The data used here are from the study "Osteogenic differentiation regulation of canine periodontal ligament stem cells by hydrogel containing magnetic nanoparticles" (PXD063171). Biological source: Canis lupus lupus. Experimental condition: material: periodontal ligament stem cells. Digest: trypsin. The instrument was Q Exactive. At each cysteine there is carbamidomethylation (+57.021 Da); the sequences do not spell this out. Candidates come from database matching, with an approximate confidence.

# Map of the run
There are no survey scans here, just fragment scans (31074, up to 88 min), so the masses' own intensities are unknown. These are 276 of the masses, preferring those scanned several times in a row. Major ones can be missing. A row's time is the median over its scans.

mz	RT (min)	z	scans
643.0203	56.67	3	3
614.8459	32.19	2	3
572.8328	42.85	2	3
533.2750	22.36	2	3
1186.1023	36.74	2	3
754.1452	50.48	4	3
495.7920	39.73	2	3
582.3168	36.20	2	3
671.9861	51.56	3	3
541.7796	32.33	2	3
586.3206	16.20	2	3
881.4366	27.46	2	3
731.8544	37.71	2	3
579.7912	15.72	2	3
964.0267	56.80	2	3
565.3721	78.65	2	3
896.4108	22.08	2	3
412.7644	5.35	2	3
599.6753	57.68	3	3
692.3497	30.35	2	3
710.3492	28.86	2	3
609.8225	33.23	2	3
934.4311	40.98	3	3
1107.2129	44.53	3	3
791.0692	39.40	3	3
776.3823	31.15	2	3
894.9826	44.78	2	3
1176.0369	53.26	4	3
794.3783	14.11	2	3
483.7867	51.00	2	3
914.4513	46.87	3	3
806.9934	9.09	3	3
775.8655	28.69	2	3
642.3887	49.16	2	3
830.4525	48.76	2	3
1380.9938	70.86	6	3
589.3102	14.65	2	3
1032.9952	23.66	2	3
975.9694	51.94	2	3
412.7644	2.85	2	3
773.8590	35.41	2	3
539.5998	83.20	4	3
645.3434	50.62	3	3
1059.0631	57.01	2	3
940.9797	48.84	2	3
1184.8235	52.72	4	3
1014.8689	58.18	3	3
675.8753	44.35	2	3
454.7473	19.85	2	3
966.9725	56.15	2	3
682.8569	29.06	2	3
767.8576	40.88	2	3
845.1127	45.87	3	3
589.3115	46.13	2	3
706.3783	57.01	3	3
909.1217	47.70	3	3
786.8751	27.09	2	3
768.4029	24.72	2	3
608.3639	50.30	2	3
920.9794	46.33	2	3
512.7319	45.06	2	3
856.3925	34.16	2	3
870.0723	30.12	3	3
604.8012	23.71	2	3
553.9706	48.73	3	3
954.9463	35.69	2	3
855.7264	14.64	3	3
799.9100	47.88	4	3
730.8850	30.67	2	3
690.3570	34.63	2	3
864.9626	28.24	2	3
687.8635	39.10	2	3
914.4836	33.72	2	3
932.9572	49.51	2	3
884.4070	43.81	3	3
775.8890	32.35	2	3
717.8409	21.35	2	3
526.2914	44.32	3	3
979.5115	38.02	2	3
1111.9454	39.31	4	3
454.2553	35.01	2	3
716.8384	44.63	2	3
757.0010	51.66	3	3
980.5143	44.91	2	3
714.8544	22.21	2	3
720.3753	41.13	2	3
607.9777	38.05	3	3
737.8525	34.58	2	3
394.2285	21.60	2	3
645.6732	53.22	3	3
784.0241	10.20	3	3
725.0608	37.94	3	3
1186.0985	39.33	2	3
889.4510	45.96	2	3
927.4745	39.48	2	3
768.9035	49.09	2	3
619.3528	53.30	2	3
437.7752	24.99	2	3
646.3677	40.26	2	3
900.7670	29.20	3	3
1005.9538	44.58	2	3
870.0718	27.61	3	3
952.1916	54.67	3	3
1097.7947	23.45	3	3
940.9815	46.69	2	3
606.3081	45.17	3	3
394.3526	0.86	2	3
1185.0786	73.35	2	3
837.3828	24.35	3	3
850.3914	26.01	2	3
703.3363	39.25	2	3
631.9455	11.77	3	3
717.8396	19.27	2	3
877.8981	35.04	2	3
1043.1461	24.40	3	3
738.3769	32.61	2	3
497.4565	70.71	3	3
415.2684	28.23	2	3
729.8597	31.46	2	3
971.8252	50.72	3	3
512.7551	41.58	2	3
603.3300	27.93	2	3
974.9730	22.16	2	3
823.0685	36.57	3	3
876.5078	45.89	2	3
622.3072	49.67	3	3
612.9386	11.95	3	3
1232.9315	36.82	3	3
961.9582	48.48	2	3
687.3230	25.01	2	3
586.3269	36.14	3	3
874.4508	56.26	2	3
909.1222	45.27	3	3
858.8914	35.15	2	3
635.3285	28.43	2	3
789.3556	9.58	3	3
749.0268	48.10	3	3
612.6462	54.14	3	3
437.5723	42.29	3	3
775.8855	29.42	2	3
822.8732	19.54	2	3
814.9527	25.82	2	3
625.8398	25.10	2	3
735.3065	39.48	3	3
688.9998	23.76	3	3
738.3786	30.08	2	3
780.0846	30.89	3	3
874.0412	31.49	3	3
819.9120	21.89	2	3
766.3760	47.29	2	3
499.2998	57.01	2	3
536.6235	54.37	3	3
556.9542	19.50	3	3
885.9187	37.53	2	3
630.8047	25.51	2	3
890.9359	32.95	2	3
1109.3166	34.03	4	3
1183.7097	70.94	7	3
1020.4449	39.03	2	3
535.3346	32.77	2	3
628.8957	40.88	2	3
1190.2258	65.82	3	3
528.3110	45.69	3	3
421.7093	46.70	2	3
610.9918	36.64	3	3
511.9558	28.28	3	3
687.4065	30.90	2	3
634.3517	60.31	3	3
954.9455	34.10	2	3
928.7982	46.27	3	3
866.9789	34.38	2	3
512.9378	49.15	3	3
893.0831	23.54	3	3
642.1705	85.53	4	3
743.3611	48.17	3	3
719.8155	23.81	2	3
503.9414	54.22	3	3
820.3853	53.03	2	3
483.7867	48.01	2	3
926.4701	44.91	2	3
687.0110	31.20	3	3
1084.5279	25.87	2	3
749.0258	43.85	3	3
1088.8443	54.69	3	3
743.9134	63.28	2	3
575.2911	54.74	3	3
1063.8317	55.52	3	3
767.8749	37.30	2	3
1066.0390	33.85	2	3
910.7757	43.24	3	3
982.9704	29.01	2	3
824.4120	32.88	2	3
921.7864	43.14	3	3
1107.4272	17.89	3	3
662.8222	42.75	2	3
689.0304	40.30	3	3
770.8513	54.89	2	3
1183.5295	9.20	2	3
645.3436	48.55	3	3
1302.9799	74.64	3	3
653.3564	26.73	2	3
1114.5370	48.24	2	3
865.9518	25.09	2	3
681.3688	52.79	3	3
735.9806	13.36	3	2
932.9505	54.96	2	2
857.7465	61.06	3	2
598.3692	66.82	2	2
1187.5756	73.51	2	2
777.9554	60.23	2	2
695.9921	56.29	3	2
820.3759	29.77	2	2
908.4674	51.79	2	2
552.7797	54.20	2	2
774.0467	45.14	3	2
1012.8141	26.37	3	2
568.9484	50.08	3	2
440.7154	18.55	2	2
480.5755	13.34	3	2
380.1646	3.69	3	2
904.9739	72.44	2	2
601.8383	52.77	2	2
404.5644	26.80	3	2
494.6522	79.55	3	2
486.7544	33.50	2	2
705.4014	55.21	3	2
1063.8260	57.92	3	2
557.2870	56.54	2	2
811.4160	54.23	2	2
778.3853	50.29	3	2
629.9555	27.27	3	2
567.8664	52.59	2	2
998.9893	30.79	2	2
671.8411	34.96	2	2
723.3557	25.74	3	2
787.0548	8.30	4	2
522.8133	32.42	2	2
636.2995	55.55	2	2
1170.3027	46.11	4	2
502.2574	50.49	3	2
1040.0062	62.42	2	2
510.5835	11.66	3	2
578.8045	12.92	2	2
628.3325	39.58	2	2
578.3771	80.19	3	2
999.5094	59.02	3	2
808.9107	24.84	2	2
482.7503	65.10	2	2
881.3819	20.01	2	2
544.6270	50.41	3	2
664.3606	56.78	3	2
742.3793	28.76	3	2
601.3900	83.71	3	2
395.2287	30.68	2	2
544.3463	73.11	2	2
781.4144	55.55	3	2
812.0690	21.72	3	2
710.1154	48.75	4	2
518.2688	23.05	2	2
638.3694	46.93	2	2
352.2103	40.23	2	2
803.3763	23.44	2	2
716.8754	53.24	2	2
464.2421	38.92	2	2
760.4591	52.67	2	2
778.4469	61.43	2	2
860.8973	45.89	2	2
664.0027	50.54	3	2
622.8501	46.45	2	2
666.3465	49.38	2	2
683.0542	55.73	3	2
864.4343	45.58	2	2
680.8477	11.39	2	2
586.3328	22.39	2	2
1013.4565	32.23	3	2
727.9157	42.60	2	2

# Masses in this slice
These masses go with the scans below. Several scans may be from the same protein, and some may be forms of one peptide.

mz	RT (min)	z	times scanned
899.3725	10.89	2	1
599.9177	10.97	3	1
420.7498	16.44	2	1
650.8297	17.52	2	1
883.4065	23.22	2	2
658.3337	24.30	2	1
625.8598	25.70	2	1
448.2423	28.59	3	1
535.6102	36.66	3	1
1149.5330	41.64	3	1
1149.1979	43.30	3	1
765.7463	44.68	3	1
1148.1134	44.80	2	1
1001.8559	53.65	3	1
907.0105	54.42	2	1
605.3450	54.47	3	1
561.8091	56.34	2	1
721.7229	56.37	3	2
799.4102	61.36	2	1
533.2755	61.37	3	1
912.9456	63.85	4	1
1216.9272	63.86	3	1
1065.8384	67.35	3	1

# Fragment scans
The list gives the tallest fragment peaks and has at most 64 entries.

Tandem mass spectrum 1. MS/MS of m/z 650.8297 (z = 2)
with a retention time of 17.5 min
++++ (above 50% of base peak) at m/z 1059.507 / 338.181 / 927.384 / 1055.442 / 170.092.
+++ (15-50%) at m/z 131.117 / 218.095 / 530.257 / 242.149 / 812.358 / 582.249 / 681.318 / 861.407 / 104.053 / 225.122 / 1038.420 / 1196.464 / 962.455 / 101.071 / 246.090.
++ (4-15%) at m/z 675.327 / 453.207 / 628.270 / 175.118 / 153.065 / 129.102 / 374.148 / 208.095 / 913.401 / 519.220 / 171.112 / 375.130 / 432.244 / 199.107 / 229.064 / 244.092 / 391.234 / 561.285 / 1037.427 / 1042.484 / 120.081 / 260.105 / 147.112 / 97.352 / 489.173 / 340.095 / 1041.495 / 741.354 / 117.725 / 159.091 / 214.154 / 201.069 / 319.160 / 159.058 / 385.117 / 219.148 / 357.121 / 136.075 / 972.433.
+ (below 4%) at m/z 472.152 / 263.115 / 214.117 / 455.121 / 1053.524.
Peaks accounted for: 147.112 y1+ +K, 319.160 y3+ +GD, 432.244 y4+ +L, 561.285 y5+ +E, 675.327 y6+ +N, 861.407 y7+ +W, 962.455 y8+ +T, 1059.507 y9+ +P, 530.257 y9++, 242.149 b2+ +LQ, 129.102 y1-H2O+, 1041.495 y9-H2O+, 1042.484 y9-NH3+, 225.122 b2-NH3+, 214.154 a2+, 628.270 int. PTWNE, 741.354 int. PTWNEL, 101.071 imm Q, 159.091 imm W
Sequence: LQPTWNELGDK (confidence 99%)
Further peaks fit a co-eluting peptide: NMQDMVEDYR, 2+, precursor 650.77. Ions: 175.118 y1+, 246.090 b2+, 338.181 y2+, 374.148 b3+, 453.207 y3+, 489.173 b4+, 582.249 y4+, 681.318 y5+, 812.358 y6+, 927.384 y7+, 1055.442 y8+

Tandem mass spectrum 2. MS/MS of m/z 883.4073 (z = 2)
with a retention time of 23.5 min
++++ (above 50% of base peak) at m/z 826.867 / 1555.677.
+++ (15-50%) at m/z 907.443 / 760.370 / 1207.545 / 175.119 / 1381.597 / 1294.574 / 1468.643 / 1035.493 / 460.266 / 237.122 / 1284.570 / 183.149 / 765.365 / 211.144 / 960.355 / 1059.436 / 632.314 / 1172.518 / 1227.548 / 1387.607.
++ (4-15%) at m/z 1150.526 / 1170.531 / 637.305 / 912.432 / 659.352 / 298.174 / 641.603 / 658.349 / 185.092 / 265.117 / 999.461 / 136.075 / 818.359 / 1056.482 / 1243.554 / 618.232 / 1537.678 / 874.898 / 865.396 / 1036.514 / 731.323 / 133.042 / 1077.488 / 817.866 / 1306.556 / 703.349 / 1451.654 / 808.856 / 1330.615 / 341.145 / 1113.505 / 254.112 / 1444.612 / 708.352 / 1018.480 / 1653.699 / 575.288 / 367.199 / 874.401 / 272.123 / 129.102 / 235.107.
Peaks accounted for: 175.119 y1+ +R, 460.266 y3+ +WV, 575.288 y4+ +D, 632.314 y5+ +G, 703.349 y6+ +A, 760.370 y7+ +G, 907.443 y8+ +F, 1035.493 y9+ +Q, 1150.526 y10+ +D, 1207.545 y11+ +G, 1294.574 y12+ +S, 1381.597 y13+ +S, 1468.643 y14+ +S, 1555.677 y15+ +S, 826.867 y16++ +P, 211.144 b2+ +LP, 298.174 b3+ +S, 731.323 b8+, 1306.556 b14+, 1018.480 y9-NH3+, 1537.678 y15-H2O+, 817.866 y16-H2O++, 818.359 y16-NH3++, 367.199 b4-H2O+, 183.149 a2+, 874.401 p-H2O++, 874.898 p-NH3++, 185.092 int. PS, 254.112 int. PSS-H2O, 272.123 int. PSS
Sequence: LPSSSSGDQFGAGDWVR (confidence 99%)

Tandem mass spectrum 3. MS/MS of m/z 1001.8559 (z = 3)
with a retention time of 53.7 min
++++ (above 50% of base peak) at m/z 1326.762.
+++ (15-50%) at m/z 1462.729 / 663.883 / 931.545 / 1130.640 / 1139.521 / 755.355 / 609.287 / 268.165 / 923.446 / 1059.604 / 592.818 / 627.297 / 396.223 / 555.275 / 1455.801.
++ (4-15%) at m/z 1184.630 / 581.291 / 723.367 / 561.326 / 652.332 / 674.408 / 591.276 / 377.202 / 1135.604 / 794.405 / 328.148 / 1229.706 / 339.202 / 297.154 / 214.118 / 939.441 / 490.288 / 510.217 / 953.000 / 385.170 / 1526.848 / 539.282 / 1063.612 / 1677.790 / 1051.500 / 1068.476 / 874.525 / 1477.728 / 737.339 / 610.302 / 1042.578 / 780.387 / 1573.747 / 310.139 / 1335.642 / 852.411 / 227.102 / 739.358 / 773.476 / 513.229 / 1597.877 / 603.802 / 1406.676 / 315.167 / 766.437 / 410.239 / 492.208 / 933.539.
Peaks accounted for: 377.202 y3+ +TEK, 490.288 y4+ +L, 561.326 y5+ +A, 674.408 y6+ +L, 773.476 y7+ +V, 874.525 y8+ +T, 931.545 y9+ +G, 1059.604 y10+ +Q, 1130.640 y11+ +A, 1229.706 y12+ +V, 1326.762 y13+ +P, 663.883 y13++, 1455.801 y14+ +E, 1526.848 y15+ +A, 1597.877 y16+ +A, 627.297 b6+, 755.355 b7+ +Q, 852.411 b8+ +P, 939.441 b9+ +S, 1068.476 b10+ +E, 1139.521 b11+ +A, 1335.642 b13+ +PV, 1406.676 b14+ +A, 1477.728 b15+ +A, 1677.790 b17+ +AE, 1042.578 y10-NH3+, 510.217 b5-H2O+, 609.287 b6-H2O+, 737.339 b7-H2O+, 214.118 int. AAA, 227.102 int. PE, 268.165 int. APV, 310.139 int. PET-H2O, 328.148 int. PET, 339.202 int. APVA, 385.170 int. PSEA, 396.223 int. PVAQ, 410.239 int. PVAAA, 539.282 int. PVAAAE, 555.275 int. PETVQ, 581.291 int. PSEAPV, 652.332 int. PETVQP
Sequence: EAPETVQPSEAPVAAAEPVAQGTVLALTEK (confidence 99%)

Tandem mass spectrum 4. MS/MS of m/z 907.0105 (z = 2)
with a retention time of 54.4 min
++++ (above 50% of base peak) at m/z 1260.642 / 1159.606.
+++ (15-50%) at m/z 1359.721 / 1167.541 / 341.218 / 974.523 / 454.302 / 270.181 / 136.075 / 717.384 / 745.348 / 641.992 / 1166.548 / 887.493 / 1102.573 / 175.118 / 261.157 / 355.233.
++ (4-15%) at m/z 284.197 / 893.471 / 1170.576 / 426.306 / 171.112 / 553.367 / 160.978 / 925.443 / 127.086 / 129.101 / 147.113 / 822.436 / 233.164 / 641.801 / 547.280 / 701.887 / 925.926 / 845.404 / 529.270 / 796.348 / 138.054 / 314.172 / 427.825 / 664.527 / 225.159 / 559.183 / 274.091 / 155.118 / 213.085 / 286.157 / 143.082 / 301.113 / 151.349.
Peaks accounted for: 175.118 y1+ +R, 547.280 y5+, 717.384 y7+ +GL, 887.493 y9+ +GL, 974.523 y10+ +S, 1102.573 y12+ +GA, 1159.606 y13+ +G, 1260.642 y14+ +T, 1359.721 y15+ +V, 171.112 b2+ +GL, 270.181 b3+ +V, 341.218 b4+ +A, 454.302 b5+ +L, 553.367 b6+ +V, 529.270 y5-H2O+, 426.306 a5+, 284.197 int. LVA, 355.233 int. LGLA
Sequence: GLVALVTGGASGLGLATAER (confidence 99%)

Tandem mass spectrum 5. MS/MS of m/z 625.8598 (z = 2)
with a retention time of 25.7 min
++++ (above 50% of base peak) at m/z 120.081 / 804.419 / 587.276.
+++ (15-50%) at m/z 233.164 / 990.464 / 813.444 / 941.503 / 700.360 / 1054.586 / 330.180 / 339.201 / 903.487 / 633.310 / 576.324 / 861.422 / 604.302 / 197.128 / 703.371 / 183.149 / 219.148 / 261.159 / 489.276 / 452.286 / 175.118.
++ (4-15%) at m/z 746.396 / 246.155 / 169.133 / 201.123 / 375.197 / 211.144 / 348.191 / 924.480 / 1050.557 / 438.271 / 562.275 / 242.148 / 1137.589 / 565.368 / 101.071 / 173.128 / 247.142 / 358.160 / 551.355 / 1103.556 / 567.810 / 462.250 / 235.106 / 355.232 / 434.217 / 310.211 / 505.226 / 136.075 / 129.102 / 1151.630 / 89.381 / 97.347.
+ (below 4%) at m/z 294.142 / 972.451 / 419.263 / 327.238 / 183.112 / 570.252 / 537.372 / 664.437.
Peaks accounted for: 175.118 y1+ +R, 246.155 y2+ +A, 375.197 y3+ +E, 587.276 y5+ +PD, 294.142 y5++, 700.360 y6+ +L, 813.444 y7+ +L, 941.503 y8+ +Q, 1054.586 y9+ +L, 1151.630 y10+ +P, 576.324 y10++, 197.128 b2+ +VP, 310.211 b3+ +L, 438.271 b4+ +Q, 551.355 b5+ +L, 664.437 b6+ +L, 570.252 y5-NH3+, 924.480 y8-NH3+, 462.250 y8-H2O++, 567.810 y10-NH3++, 169.133 a2+, 339.201 int. PLQ, 355.232 int. LQL, 452.286 int. PLQL, 565.368 int. PLQLL, 101.071 imm Q
Sequence: VPLQLLPDEAR (confidence 99%)
Further peaks fit a co-eluting peptide: LSFVTVDSNLR, 2+, precursor 625.84. Ions: 201.123 b2+, 348.191 b3+, 489.276 y4+, 604.302 y5+, 703.371 y6+, 804.419 y7+, 903.487 y8+, 1050.557 y9+, 1137.589 y10+

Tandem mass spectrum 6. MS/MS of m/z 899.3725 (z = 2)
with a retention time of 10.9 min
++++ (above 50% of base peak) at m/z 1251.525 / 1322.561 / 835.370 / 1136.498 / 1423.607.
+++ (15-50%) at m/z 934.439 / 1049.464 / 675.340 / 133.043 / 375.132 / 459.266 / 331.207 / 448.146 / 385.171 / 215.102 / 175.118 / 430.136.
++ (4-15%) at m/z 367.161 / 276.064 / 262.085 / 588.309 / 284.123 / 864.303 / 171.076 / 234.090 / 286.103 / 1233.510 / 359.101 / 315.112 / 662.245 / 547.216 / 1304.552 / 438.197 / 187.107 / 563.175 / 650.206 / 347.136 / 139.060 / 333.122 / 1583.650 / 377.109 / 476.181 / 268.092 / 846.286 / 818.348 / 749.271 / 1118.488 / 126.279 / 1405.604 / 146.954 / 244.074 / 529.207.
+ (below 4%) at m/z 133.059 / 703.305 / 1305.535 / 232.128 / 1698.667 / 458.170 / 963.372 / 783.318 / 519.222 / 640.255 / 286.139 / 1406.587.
Peaks accounted for: 175.118 y1+ +R, 331.207 y3+ +GV, 459.266 y4+ +Q, 588.309 y5+ +E, 675.340 y6+ +S, 835.370 y7+ +C, 934.439 y8+ +V, 1049.464 y9+ +D, 1136.498 y10+ +S, 1251.525 y11+ +D, 1322.561 y12+ +A, 1423.607 y13+ +T, 1583.650 y14+ +C, 1698.667 y15+ +D, 215.102 b2+ +VD, 375.132 b3+ +C, 476.181 b4+ +T, 547.216 b5+ +A, 662.245 b6+ +D, 749.271 b7+ +S, 864.303 b8+ +D, 963.372 b9+ +V, 818.348 y7-NH3+, 1118.488 y10-H2O+, 1233.510 y11-H2O+, 1304.552 y12-H2O+, 1305.535 y12-NH3+, 1405.604 y13-H2O+, 1406.587 y13-NH3+, 703.305 y13-H2O++, 783.318 y14-H2O++, 458.170 b4-H2O+, 529.207 b5-H2O+, 846.286 b8-H2O+, 187.107 a2+, 347.136 a3+, 519.222 a5+, 234.090 int. CT-CO, 244.074 int. CT-H2O, 262.085 int. CT, 276.064 int. DC, 315.112 int. CTA-H2O, 333.122 int. CTA, 359.101 int. DCT-H2O, 377.109 int. DCT, 448.146 int. DCTA, 133.043 imm C(cam)
Sequence: VDCTADSDVCSEQGVR (confidence 99%)

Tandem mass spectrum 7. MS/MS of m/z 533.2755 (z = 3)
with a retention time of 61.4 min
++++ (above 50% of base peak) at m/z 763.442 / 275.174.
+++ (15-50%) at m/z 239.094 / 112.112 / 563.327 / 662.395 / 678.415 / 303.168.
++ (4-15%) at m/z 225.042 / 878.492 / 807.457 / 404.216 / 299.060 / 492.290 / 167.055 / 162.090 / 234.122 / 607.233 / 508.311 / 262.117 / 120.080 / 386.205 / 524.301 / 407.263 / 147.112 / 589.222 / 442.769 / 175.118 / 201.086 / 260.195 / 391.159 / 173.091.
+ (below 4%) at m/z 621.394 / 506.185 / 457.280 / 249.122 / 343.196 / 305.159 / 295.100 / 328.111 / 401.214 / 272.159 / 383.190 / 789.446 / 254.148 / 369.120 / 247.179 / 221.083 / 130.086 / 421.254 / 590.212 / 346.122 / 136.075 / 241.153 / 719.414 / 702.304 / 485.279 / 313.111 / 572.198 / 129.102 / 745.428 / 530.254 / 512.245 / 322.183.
Peaks accounted for: 147.112 y1+ +K, 260.195 y2+ +I, 407.263 y3+ +F, 508.311 y4+ +T, 621.394 y5+ +L, 678.415 y6+ +G, 807.457 y7+ +E, 878.492 y8+ +A, 262.117 b2+ +NF, 391.159 b3+ +E, 506.185 b4+ +D, 607.233 b5+ +T, 129.102 y1-H2O+, 130.086 y1-NH3+, 789.446 y7-H2O+, 589.222 b5-H2O+, 590.212 b5-NH3+, 702.304 b6-H2O+, 234.122 a2+, 254.148 int. GLT-H2O, 272.159 int. GLT, 328.111 int. EDT-H2O, 346.122 int. EDT, 120.080 imm F
Sequence: NFEDTIAEGLTFIK (confidence 99%)

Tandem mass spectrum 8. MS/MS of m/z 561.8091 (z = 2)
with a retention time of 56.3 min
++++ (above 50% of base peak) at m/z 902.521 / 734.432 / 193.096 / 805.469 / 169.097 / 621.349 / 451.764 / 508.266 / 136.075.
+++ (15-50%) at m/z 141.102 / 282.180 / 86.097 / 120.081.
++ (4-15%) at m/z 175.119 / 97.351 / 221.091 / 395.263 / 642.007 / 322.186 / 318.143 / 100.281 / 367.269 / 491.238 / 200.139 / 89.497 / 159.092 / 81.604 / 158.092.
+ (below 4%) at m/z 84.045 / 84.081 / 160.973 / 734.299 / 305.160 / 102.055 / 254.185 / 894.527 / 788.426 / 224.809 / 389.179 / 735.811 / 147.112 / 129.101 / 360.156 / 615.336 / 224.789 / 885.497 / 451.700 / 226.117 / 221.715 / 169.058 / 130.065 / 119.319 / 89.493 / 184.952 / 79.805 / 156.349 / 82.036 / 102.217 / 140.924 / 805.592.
Peaks accounted for: 175.119 y1+ +R, 322.186 y2+ +F, 508.266 y3+ +W, 621.349 y4+ +L, 734.432 y5+ +L, 805.469 y6+ +A, 902.521 y7+ +P, 451.764 y7++, 221.091 b2+ +GY, 318.143 b3+ +P, 389.179 b4+ +A, 158.092 y1-NH3+, 305.160 y2-NH3+, 491.238 y3-NH3+, 885.497 y7-NH3+, 193.096 a2+, 141.102 int. PA-CO, 169.097 int. PA, 282.180 int. PAL, 395.263 int. PALL, 86.097 imm L/I, 120.081 imm F, 136.075 imm Y, 159.092 imm W
Sequence: GYPALLWFR (confidence 99%)

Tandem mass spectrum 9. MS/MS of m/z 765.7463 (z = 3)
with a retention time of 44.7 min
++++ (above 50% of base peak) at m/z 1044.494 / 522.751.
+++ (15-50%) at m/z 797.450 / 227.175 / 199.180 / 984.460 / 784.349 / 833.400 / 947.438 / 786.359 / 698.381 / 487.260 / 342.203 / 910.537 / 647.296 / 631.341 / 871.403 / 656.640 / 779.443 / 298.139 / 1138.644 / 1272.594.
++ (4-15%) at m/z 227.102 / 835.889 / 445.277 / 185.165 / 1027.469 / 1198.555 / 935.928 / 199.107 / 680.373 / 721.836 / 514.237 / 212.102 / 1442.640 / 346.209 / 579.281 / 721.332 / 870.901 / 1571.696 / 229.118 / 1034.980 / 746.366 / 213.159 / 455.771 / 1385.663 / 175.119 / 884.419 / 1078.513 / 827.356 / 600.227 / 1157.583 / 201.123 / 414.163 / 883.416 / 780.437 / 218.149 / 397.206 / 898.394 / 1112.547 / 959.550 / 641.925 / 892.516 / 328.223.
Peaks accounted for: 218.149 y2+ +AK, 346.209 y3+ +Q, 445.277 y4+ +V, 631.341 y6+ +GE, 746.366 y7+ +D, 833.400 y8+ +S, 947.438 y9+ +N, 1044.494 y10+ +P, 522.751 y10++, 1157.583 y11+ +L, 1272.594 y12+ +D, 213.159 b2+ +LV, 698.381 b8+, 797.450 b9+ +V, 910.537 b10+ +L, 1138.644 b12+ +LD, 201.123 y2-NH3+, 1027.469 y10-NH3+, 514.237 y10-NH3++, 680.373 b8-H2O+, 779.443 b9-H2O+, 892.516 b10-H2O+, 185.165 a2+, 199.180 int. LL-CO, 212.102 int. PN, 227.175 int. LL, 229.118 int. LD, 342.203 int. LLD, 414.163 int. PNSD, 600.227 int. PNSDGE
Sequence: LVGQGATAVLLDLPNSDGEVQAK (confidence 99%)

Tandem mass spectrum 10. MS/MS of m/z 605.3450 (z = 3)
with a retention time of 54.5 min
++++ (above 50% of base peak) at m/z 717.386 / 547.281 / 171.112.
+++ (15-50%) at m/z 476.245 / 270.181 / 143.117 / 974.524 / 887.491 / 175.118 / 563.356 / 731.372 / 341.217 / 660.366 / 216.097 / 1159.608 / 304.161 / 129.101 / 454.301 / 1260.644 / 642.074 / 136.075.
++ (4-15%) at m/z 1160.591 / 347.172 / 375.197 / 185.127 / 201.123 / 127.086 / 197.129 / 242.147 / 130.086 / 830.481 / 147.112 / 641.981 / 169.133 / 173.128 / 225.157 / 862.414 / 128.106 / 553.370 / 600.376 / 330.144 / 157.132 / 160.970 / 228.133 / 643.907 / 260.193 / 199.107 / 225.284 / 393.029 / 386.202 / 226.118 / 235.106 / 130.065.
Peaks accounted for: 175.118 y1+ +R, 304.161 y2+ +E, 375.197 y3+ +A, 476.245 y4+ +T, 547.281 y5+ +A, 660.366 y6+ +L, 717.386 y7+ +G, 887.491 y9+ +GL, 974.524 y10+ +S, 1159.608 y13+ +GGA, 1260.644 y14+ +T, 171.112 b2+ +GL, 270.181 b3+ +V, 341.217 b4+ +A, 454.301 b5+ +L, 553.370 b6+ +V, 143.117 a2+, 157.132 int. AL-CO, 173.128 int. VT-CO, 185.127 int. AL, 201.123 int. VT, 216.097 int. TGG, 228.133 int. GLG, 242.147 int. GLA
Sequence: GLVALVTGGASGLGLATAER selected as M+1 (confidence 99%)

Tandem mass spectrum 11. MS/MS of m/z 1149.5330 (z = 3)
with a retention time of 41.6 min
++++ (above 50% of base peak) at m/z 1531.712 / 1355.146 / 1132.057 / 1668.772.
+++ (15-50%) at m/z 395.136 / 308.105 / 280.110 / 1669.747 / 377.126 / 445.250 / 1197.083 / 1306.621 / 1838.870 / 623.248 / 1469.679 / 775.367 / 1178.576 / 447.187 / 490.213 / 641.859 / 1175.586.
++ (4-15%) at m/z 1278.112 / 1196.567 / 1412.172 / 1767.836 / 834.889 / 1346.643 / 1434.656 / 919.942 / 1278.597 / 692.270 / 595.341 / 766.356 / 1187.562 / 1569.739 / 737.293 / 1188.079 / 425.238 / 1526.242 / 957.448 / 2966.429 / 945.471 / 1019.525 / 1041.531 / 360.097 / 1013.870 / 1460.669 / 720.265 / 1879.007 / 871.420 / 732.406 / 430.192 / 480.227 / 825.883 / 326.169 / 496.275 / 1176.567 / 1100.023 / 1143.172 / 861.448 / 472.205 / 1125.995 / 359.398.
Peaks accounted for: 445.250 y4+, 775.367 y8+, 945.471 y10+ +AV, 1175.586 y12+ +MV, 1434.656 y15+ +SGD, 1531.712 y16+ +P, 766.356 y16++, 1668.772 y17+ +H, 834.889 y17++, 1767.836 y18+ +V, 1838.870 y19+ +A, 919.942 y19++, 1132.057 y23++, 1196.567 y24++ +E, 1278.112 y25++ +Y, 1306.621 y26++ +G, 1355.146 y27++ +P, 1412.172 y28++ +N, 1469.679 y29++ +D, 1569.739 y31++ +SI, 308.105 b2+ +CF, 395.136 b3+ +S, 623.248 b5+ +ID, 737.293 b6+ +N, 825.883 y17-H2O++, 1346.643 y27-NH3++, 1460.669 y29-H2O++, 377.126 b3-H2O+, 490.213 b4-H2O+, 720.265 b6-NH3+, 280.110 a2+, 326.169 int. PEV, 425.238 int. PEVV, 430.192 int. SIDN, 447.187 int. PGYE, 496.275 int. PEVVA, 595.341 int. PEVVAV
Sequence: CFSIDNPGYEPEVVAVHPSGDMVAVGGTDGNVR selected as M+1 (confidence 99%)

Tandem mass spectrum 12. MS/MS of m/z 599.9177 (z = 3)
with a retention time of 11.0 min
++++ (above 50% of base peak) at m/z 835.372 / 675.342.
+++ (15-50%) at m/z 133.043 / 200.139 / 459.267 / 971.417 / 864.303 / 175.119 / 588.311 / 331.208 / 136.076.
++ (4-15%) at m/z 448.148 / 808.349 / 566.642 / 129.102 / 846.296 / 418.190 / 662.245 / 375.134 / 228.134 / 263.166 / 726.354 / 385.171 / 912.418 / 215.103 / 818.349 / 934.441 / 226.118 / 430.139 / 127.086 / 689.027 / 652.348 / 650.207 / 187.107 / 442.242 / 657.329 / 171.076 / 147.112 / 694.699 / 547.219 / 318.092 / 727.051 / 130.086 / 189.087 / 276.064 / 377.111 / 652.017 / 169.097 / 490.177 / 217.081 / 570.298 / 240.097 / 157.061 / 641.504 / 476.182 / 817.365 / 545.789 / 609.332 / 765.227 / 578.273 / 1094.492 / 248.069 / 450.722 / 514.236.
Same neutral mass as scan 6, at another charge and at about the same time. Shared peaks include scan 6's b8+, y1+, y3+, y4+, y5+, y6+, y7+ and y8+.
Peaks accounted for: 175.119 y1+ +R, 331.208 y3+ +GV, 459.267 y4+ +Q, 588.311 y5+ +E, 675.342 y6+ +S, 835.372 y7+ +C, 418.190 y7++, 934.441 y8+ +V, 215.103 b2+ +VD, 375.134 b3+ +C, 476.182 b4+ +T, 547.219 b5+ +A, 662.245 b6+ +D, 864.303 b8+ +SD, 442.242 y4-NH3+, 570.298 y5-H2O+, 657.329 y6-H2O+, 817.365 y7-H2O+, 818.349 y7-NH3+, 846.296 b8-H2O+, 187.107 a2+, 189.087 int. SE-CO, 217.081 int. SE, 248.069 int. CS, 276.064 int. DC, 318.092 int. DSD, 377.111 int. DCT, 448.148 int. DCTA, 133.043 imm C(cam)
Sequence: VDCTADSDVCSEQGVR (confidence 99%)

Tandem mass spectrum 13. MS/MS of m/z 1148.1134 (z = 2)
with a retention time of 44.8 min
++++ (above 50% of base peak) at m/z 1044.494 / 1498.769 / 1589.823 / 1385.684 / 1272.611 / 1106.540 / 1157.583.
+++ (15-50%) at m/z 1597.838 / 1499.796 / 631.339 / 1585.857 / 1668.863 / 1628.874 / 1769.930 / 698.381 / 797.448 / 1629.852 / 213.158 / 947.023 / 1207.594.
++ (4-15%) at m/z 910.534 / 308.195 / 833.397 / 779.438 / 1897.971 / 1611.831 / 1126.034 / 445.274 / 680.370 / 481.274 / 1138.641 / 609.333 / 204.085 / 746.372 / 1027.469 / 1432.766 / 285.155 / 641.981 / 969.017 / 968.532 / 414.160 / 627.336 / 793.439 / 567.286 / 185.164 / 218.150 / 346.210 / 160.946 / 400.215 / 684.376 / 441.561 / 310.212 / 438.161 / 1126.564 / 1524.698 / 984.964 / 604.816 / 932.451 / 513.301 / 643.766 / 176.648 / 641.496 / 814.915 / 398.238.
The same neutral mass as scan 9, at another charge and at about the same time. The peaks in common include scan 9's y3+, y4+, y6+, y7+, y8+, y10+, y11+ and y12+.
Peaks accounted for: 218.150 y2+ +AK, 346.210 y3+ +Q, 445.274 y4+ +V, 631.339 y6+ +GE, 746.372 y7+ +D, 833.397 y8+ +S, 1044.494 y10+ +PN, 1157.583 y11+ +L, 1272.611 y12+ +D, 1385.684 y13+ +L, 1498.769 y14+ +L, 1597.838 y15+ +V, 1668.863 y16+ +A, 1769.930 y17+ +T, 1897.971 y19+ +GA, 213.158 b2+ +LV, 398.238 b4+ +GQ, 627.336 b7+ +GAT, 698.381 b8+ +A, 797.448 b9+ +V, 910.534 b10+ +L, 1138.641 b12+ +LD, 1027.469 y10-NH3+, 609.333 b7-H2O+, 680.370 b8-H2O+, 779.438 b9-H2O+, 185.164 a2+, 285.155 int. VGQ, 414.160 int. PNSD
Sequence: LVGQGATAVLLDLPNSDGEVQAK (confidence 99%)

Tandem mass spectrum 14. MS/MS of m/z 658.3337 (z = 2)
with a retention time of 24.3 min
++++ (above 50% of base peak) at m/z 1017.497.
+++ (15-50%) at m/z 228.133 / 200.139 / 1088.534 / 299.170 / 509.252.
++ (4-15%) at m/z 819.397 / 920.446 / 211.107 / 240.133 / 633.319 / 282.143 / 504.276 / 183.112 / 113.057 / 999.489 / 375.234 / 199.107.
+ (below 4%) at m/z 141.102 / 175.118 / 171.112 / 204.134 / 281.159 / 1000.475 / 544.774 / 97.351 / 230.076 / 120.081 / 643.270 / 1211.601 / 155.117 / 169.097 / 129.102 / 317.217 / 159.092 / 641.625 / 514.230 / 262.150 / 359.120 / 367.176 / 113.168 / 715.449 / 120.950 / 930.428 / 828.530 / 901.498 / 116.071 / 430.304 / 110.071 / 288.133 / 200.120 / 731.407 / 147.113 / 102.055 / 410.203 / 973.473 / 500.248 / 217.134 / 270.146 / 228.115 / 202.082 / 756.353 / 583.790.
Peaks accounted for: 175.118 y1+ +R, 262.150 y2+ +S, 375.234 y3+ +L, 504.276 y4+ +E, 633.319 y5+ +E, 819.397 y6+ +W, 410.203 y6++, 920.446 y7+ +T, 1017.497 y8+ +P, 509.252 y8++, 1088.534 y9+ +A, 544.774 y9++, 228.133 b2+ +NL, 299.170 b3+ +A, 999.489 y8-H2O+, 1000.475 y8-NH3+, 500.248 y8-H2O++, 211.107 b2-NH3+, 281.159 b3-H2O+, 282.143 b3-NH3+, 200.139 a2+, 141.102 int. AP-CO, 169.097 int. AP, 171.112 int. PT-CO, 199.107 int. PT, 270.146 int. APT, 288.133 int. TW, 514.230 int. PTWE, 643.270 int. PTWEE, 756.353 int. PTWEEL, 102.055 imm E, 159.092 imm W
Sequence: NLAPTWEELSR (confidence 99%)

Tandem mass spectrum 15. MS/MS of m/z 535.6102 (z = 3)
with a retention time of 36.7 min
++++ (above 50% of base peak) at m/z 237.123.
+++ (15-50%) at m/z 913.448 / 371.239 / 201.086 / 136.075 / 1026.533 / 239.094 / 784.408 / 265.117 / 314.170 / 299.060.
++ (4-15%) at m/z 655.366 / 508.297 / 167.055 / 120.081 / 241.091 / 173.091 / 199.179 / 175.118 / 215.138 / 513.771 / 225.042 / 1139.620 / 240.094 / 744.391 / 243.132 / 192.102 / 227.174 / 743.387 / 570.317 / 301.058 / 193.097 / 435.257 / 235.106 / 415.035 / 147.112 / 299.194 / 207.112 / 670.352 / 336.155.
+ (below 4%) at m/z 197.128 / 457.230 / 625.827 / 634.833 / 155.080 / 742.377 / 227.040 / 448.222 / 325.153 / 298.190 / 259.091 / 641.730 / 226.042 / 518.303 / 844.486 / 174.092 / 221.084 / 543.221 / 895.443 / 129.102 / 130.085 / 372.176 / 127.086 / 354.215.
Peaks accounted for: 175.118 y1+ +R, 371.239 y3+ +PV, 508.297 y4+ +H, 655.366 y5+ +F, 784.408 y6+ +E, 913.448 y7+ +E, 457.230 y7++, 1026.533 y8+ +L, 513.771 y8++, 1139.620 y9+ +L, 570.317 y9++, 634.833 y10++ +E, 670.352 y11++ +A, 265.117 b2+ +TY, 336.155 b3+ +A, 354.215 y3-NH3+, 895.443 y7-H2O+, 448.222 y7-H2O++, 625.827 y10-H2O++, 237.123 a2+, 173.091 int. AE-CO, 197.128 int. PV, 199.179 int. LL-CO, 201.086 int. AE, 207.112 int. YA-CO, 215.138 int. EL-CO, 227.174 int. LL, 235.106 int. YA, 243.132 int. EL, 259.091 int. EE, 314.170 int. AEL, 372.176 int. LEE, 543.221 int. EEFH, 120.081 imm F, 136.075 imm Y
Sequence: TYAELLEEFHPVR selected as M+1 (confidence 99%)

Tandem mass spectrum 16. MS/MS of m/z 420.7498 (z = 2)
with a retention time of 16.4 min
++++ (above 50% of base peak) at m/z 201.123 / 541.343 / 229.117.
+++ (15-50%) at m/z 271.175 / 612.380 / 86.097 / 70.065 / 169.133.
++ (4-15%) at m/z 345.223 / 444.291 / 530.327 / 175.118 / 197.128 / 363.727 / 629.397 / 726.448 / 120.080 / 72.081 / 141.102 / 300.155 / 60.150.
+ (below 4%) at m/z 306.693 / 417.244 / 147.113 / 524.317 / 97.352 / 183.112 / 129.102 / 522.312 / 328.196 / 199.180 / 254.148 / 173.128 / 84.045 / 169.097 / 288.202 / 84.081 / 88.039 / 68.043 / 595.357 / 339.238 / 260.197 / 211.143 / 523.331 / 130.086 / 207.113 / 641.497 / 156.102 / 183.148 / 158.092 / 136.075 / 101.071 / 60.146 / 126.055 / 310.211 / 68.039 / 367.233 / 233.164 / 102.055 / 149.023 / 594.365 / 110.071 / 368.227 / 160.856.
Peaks accounted for: 175.118 y1+ +R, 288.202 y2+ +I, 345.223 y3+ +G, 444.291 y4+ +V, 541.343 y5+ +P, 271.175 y5++, 612.380 y6+ +A, 306.693 y6++, 229.117 b2+ +DL, 300.155 b3+ +A, 158.092 y1-NH3+, 328.196 y3-NH3+, 524.317 y5-NH3+, 595.357 y6-NH3+, 88.039 a1+, 201.123 a2+, 141.102 int. AP-CO, 169.097 int. AP, 169.133 int. PV-CO, 197.128 int. PV, 254.148 int. PVG, 367.233 int. PVGI, 70.065 imm P, 72.081 imm V, 86.097 imm L/I
Sequence: DLAPVGIR (confidence 99%)
Further peaks fit a co-eluting peptide: IPVIIER, 2+, precursor 420.27. Ions: 211.143 b2+, 310.211 b3+, 417.244 y3+, 530.327 y4+, 629.397 y5+, 726.448 y6+

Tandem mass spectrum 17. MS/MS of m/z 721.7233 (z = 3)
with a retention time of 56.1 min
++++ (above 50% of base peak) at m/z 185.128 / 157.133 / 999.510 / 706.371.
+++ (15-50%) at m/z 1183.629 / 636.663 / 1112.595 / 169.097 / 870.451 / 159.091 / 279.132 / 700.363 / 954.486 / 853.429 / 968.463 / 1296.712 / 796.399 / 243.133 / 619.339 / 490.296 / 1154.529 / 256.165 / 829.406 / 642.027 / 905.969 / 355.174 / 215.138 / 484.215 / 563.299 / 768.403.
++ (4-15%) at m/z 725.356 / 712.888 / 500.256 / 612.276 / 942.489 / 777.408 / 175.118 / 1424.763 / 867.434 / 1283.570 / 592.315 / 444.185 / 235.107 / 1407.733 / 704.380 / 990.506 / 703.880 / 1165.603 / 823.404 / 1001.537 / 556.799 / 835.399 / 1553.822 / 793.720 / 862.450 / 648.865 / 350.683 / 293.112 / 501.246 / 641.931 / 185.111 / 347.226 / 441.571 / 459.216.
Peaks accounted for: 347.226 y3+ +TVK, 563.299 y5+ +SE, 700.363 y6+ +H, 350.683 y6++, 829.406 y7+ +E, 942.489 y8+ +L, 999.510 y9+ +G, 500.256 y9++, 1112.595 y10+ +L, 556.799 y10++, 1183.629 y11+ +A, 592.315 y11++, 1296.712 y12+ +L, 648.865 y12++, 1424.763 y13+ +Q, 712.888 y13++, 1553.822 y14+ +E, 777.408 y14++, 870.451 y15++ +W, 905.969 y16++ +A, 954.486 y17++ +P, 636.663 y17+++, 185.128 b2+ +AL, 256.165 b3+ +A, 867.434 b8+, 1165.603 y11-H2O+, 1407.733 y13-NH3+, 703.880 y13-H2O++, 704.380 y13-NH3++, 768.403 y14-H2O++, 157.133 a2+, 169.097 int. AP, 355.174 int. PAW, 444.185 int. WEQ, 484.215 int. PAWE, 612.276 int. PAWEQ, 725.356 int. PAWEQL, 159.091 imm W
Sequence: ALAPAWEQLALGLEHSETVK (confidence 99%)
Further peaks fit a co-eluting peptide: IEIESFYEGEDFSETLTR, 3+, precursor 722.34. Ions: 175.118 y1+, 243.133 b2+, 490.296 y4+, 619.339 y5+, 706.371 y6+, 968.463 y8+, 1154.529 y10+, 1283.570 y11+

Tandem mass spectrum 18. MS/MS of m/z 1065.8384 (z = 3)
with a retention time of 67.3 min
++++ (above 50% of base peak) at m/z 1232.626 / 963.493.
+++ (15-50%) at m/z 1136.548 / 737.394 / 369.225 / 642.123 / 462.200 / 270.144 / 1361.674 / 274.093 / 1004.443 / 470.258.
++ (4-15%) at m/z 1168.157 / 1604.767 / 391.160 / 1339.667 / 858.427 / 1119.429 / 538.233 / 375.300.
Peaks accounted for: 369.225 y3+ +PPR, 737.394 y7+, 963.493 y9+ +PE, 1232.626 y12+ +PAT, 1361.674 y13+ +E, 1604.767 y15+ +NE, 391.160 b3+ +DFQ, 462.200 b4+ +A, 1004.443 b8+, 270.144 int. PAT
Sequence: DFQALENWMLQ[+0.9840]TLNEEPATPEPAAEPPR (confidence 30%); DFQALENWMLQTLNEEPATPEPAAEPPR selected as M+1 (confidence 25%); DFQALENWMLQTLN[+0.9840]EEPATPEPAAEPPR (confidence 20%); DFQALEN[+0.9840]WMLQTLNEEPATPEPAAEPPR (confidence 15%)

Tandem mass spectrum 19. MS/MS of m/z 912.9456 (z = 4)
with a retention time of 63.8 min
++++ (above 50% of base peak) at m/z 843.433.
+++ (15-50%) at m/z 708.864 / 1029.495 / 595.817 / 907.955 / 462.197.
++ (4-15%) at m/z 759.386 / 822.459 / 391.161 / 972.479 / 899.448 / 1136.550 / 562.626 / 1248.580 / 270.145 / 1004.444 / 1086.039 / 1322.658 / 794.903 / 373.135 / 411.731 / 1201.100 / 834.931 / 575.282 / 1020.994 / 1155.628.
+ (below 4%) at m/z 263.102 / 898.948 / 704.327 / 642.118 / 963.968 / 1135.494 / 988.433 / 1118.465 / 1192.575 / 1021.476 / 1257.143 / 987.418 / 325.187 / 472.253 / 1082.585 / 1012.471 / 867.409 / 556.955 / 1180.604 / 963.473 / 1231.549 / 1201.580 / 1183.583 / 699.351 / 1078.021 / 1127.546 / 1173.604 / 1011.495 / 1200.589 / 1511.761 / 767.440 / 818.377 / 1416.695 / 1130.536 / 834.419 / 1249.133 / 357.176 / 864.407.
Peaks accounted for: 472.253 y4+, 822.459 y7+ +PPR, 411.731 y7++, 595.817 y11++, 708.864 y13++ +PE, 759.386 y14++ +T, 794.903 y15++ +A, 843.433 y16++ +P, 562.626 y16+++, 907.955 y17++ +E, 972.479 y18++ +E, 1029.495 y19++ +N, 1086.039 y20++ +L, 1136.550 y21++ +T, 1200.589 y22++ +Q, 1257.143 y23++ +L, 1322.658 y24++ +M, 263.102 b2+ +DF, 391.161 b3+ +Q, 462.197 b4+ +A, 575.282 b5+ +L, 704.327 b6+ +E, 818.377 b7+ +N, 1004.444 b8+ +W, 1135.494 b9+ +M, 1248.580 b10+ +L, 1173.604 y11-NH3+, 834.419 y16-H2O++, 834.931 y16-NH3++, 898.948 y17-H2O++, 899.448 y17-NH3++, 963.473 y18-H2O++, 963.968 y18-NH3++, 1020.994 y19-NH3++, 1127.546 y21-H2O++, 987.418 b8-NH3+, 1118.465 b9-NH3+, 1231.549 b10-NH3+, 270.145 int. PAT, 357.176 int. LEN, 373.135 int. NEE, 1201.100 y22++ isotope
Sequence: DFQALENWMLQTLNEEPATPEPAAEPPRAPER selected as M+1 (confidence 99%)

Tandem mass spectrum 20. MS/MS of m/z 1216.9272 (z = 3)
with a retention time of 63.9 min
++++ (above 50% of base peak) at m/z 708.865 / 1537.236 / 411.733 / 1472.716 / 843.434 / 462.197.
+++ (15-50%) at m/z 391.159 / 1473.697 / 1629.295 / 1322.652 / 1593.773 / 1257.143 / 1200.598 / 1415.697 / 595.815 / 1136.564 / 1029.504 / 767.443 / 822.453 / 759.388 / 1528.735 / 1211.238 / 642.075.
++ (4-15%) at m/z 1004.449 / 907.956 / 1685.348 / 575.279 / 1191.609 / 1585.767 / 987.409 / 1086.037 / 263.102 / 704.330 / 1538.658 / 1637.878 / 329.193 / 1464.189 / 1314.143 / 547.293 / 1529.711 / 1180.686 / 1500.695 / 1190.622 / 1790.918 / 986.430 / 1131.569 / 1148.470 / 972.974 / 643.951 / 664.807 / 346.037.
Peaks accounted for: 822.453 y7+, 411.733 y7++, 547.293 y10++ +AAE, 1190.622 y11+ +P, 595.815 y11++, 708.865 y13++ +PE, 759.388 y14++ +T, 843.434 y16++ +PA, 907.956 y17++ +E, 1029.504 y19++ +NE, 1086.037 y20++ +L, 1136.564 y21++ +T, 1200.598 y22++ +Q, 1257.143 y23++ +L, 1322.652 y24++ +M, 1415.697 y25++ +W, 1472.716 y26++ +N, 1537.236 y27++ +E, 1593.773 y28++ +L, 1629.295 y29++ +A, 263.102 b2+ +DF, 391.159 b3+ +Q, 462.197 b4+ +A, 575.279 b5+ +L, 704.330 b6+ +E, 1004.449 b8+ +NW, 1314.143 y24-NH3++, 1464.189 y26-NH3++, 1528.735 y27-NH3++, 986.430 b8-H2O+, 987.409 b8-NH3+
Sequence: DFQALENWMLQTLNEEPATPEPAAEPPRAPER selected as M+1 (confidence 99%)

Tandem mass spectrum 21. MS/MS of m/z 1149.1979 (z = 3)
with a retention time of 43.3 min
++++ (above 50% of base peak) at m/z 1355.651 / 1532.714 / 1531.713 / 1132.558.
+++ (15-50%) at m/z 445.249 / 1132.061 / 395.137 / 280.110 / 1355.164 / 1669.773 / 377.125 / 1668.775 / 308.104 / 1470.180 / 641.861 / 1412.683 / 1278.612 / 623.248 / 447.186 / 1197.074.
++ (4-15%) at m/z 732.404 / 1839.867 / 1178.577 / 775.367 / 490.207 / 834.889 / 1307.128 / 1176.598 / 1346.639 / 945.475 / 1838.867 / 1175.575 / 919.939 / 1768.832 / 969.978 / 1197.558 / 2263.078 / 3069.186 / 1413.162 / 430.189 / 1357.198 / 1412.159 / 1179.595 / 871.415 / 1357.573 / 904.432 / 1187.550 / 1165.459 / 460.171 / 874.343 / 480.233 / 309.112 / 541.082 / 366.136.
Peaks accounted for: 445.249 y4+, 775.367 y8+, 945.475 y10+ +AV, 1175.575 y12+ +MV, 1531.713 y16+, 1668.775 y17+ +H, 834.889 y17++, 1838.867 y19+ +AV, 919.939 y19++, 2263.078 y23+, 1132.061 y23++, 1355.164 y27++, 1412.159 y28++ +N, 308.104 b2+ +CF, 395.137 b3+ +S, 623.248 b5+ +ID, 1346.639 y27-NH3++, 377.125 b3-H2O+, 490.207 b4-H2O+, 874.343 b8-NH3+, 1165.459 b10-H2O+, 280.110 a2+, 430.189 int. SIDN, 447.186 int. PGYE, 1132.558 y23++ isotope, 1532.714 y16+ isotope, 1669.773 y17+ isotope, 1839.867 y19+ isotope
Sequence: CFSIDNPGYEPEVVAVHPSGDMVAVGGTDGNVR (confidence 90%)

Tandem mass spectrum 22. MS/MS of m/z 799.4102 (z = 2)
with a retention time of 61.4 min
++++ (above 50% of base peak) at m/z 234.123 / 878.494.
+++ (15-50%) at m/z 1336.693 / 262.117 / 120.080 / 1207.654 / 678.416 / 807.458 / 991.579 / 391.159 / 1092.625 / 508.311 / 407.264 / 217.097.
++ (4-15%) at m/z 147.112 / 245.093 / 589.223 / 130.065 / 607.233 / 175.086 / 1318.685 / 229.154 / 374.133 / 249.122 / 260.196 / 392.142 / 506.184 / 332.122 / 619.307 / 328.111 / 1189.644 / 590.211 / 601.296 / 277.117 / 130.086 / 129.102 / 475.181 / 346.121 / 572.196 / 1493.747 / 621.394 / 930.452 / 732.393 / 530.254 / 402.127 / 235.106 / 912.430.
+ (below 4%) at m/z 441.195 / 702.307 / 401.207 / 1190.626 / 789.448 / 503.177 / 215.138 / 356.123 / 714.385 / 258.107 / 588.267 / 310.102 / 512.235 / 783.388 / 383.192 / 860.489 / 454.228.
Same neutral mass as scan 7, in a different charge state and at about the same time. Recurring here: that scan's y1+, y2+, y3+, y4+, y5+, y6+, y7+ and y8+.
Peaks accounted for: 147.112 y1+ +K, 260.196 y2+ +I, 407.264 y3+ +F, 508.311 y4+ +T, 621.394 y5+ +L, 678.416 y6+ +G, 807.458 y7+ +E, 878.494 y8+ +A, 991.579 y9+ +I, 1092.625 y10+ +T, 1207.654 y11+ +D, 1336.693 y12+ +E, 262.117 b2+ +NF, 391.159 b3+ +E, 506.184 b4+ +D, 607.233 b5+ +T, 129.102 y1-H2O+, 130.086 y1-NH3+, 789.448 y7-H2O+, 860.489 y8-H2O+, 1189.644 y11-H2O+, 1190.626 y11-NH3+, 1318.685 y12-H2O+, 245.093 b2-NH3+, 374.133 b3-NH3+, 589.223 b5-H2O+, 590.211 b5-NH3+, 702.307 b6-H2O+, 234.123 a2+, 215.138 int. TI, 249.122 int. TF, 258.107 int. AEG, 277.117 int. FE, 328.111 int. EDT-H2O, 346.121 int. EDT, 392.142 int. FED, 120.080 imm F
Sequence: NFEDTIAEGLTFIK (confidence 99%)

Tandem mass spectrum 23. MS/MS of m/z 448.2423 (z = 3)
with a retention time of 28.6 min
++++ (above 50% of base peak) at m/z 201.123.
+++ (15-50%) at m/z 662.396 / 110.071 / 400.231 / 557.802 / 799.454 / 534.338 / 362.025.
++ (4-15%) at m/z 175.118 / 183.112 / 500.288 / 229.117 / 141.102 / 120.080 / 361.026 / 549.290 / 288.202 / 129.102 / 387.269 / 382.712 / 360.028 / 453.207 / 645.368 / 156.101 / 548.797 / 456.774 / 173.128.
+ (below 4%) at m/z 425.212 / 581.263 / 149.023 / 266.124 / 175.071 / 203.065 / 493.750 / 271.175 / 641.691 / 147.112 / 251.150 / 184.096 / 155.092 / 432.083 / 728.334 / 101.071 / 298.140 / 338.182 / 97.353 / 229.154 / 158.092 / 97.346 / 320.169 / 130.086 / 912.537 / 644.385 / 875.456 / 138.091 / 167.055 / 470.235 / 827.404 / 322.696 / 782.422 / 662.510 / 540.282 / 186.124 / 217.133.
Peaks accounted for: 175.118 y1+ +R, 288.202 y2+ +L, 387.269 y3+ +V, 534.338 y4+ +F, 662.396 y5+ +Q, 799.454 y6+ +H, 400.231 y6++, 912.537 y7+ +L, 456.774 y7++, 500.288 y8++ +S, 557.802 y9++ +D, 229.117 b2+ +DL, 158.092 y1-NH3+, 271.175 y2-NH3+, 645.368 y5-NH3+, 782.422 y6-NH3+, 548.797 y9-H2O++, 549.290 y9-NH3++, 201.123 a2+, 175.071 int. DS-CO, 203.065 int. DS, 251.150 int. LH, 266.124 int. HQ, 320.169 int. SLH-H2O, 338.182 int. SLH, 453.207 int. DSLH, 101.071 imm Q, 110.071 imm H, 120.080 imm F
Sequence: DLDSLHQFVLR (confidence 99%)

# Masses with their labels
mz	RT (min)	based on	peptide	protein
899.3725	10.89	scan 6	VDCTADSDVCSEQGVR	Thioredoxin domain-containing protein 5 (A0A8C0RIU1)
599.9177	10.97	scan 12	VDCTADSDVCSEQGVR	Thioredoxin domain-containing protein 5 (A0A8C0RIU1)
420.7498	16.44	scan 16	DLAPVGIR	HSD17B10
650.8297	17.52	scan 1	LQPTWNELGDK	Thioredoxin domain-containing protein 5 (A0A8C0RIU1)
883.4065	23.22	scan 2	LPSSSSGDQFGAGDWVR	SGCB
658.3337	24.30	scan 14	NLAPTWEELSR	Thioredoxin domain-containing protein 5 (A0A8C0RIU1)
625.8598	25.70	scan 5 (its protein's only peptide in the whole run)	VPLQLLPDEAR	NDUFC2 (rests on one peptide)
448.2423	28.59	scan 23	DLDSLHQFVLR	Thioredoxin domain-containing protein 5 (A0A8C0RIU1)
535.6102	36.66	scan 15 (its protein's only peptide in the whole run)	TYAELLEEFHPVR selected as M+1	NDUFC2 (rests on one peptide)
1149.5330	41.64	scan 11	CFSIDNPGYEPEVVAVHPSGDMVAVGGTDGNVR selected as M+1	WD repeat-containing protein 1 (A0A8C0SLU8)
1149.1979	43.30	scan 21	CFSIDNPGYEPEVVAVHPSGDMVAVGGTDGNVR	WD repeat-containing protein 1 (A0A8C0SLU8)
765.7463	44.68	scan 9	LVGQGATAVLLDLPNSDGEVQAK	HSD17B10
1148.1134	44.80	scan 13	LVGQGATAVLLDLPNSDGEVQAK	HSD17B10
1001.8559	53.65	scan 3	EAPETVQPSEAPVAAAEPVAQGTVLALTEK	Thioredoxin domain-containing protein 5 (A0A8C0RIU1)
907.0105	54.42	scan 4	GLVALVTGGASGLGLATAER	HSD17B10
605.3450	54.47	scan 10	GLVALVTGGASGLGLATAER selected as M+1	HSD17B10
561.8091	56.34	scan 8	GYPALLWFR	Thioredoxin domain-containing protein 5 (A0A8C0RIU1)
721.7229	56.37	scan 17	ALAPAWEQLALGLEHSETVK	Thioredoxin domain-containing protein 5 (A0A8C0RIU1)
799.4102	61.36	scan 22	NFEDTIAEGLTFIK	Thioredoxin domain-containing protein 5 (A0A8C0RIU1)
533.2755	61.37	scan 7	NFEDTIAEGLTFIK	Thioredoxin domain-containing protein 5 (A0A8C0RIU1)
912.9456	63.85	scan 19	DFQALENWMLQTLNEEPATPEPAAEPPRAPER selected as M+1	Thioredoxin domain-containing protein 5 (A0A8C0RIU1)
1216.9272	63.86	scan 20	DFQALENWMLQTLNEEPATPEPAAEPPRAPER selected as M+1	Thioredoxin domain-containing protein 5 (A0A8C0RIU1)
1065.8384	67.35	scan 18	DFQALENWMLQ[+0.9840]TLNEEPATPEPAAEPPR (uncertain)	Thioredoxin domain-containing protein 5 (A0A8C0RIU1)

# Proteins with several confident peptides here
- Scans 1, 3, 6, 7, 8, 12, 14, 17, 18, 19, 20, 22 and 23: 10 peptides of Thioredoxin domain-containing protein 5 (A0A8C0RIU1). These scans cover residues 563-573, 587-602, 624-655, 690-709, 729-737, 768-811, 822-832 and 883-893 of its 899 residues.
- Scans 4, 9, 10, 13 and 16: 3 peptides of 3-hydroxyacyl-CoA dehydrogenase type-2 (HSD17B10, A0A8C0MXS2). These scans cover residues 10-52 and 185-192 of its 261 residues.
- Scans 5 and 15: 2 peptides of NADH dehydrogenase [ubiquinone] 1 subunit C2 (NDUFC2, A0A8C0RQT3). These scans cover residues 9-19 and 108-120 of its 120 residues.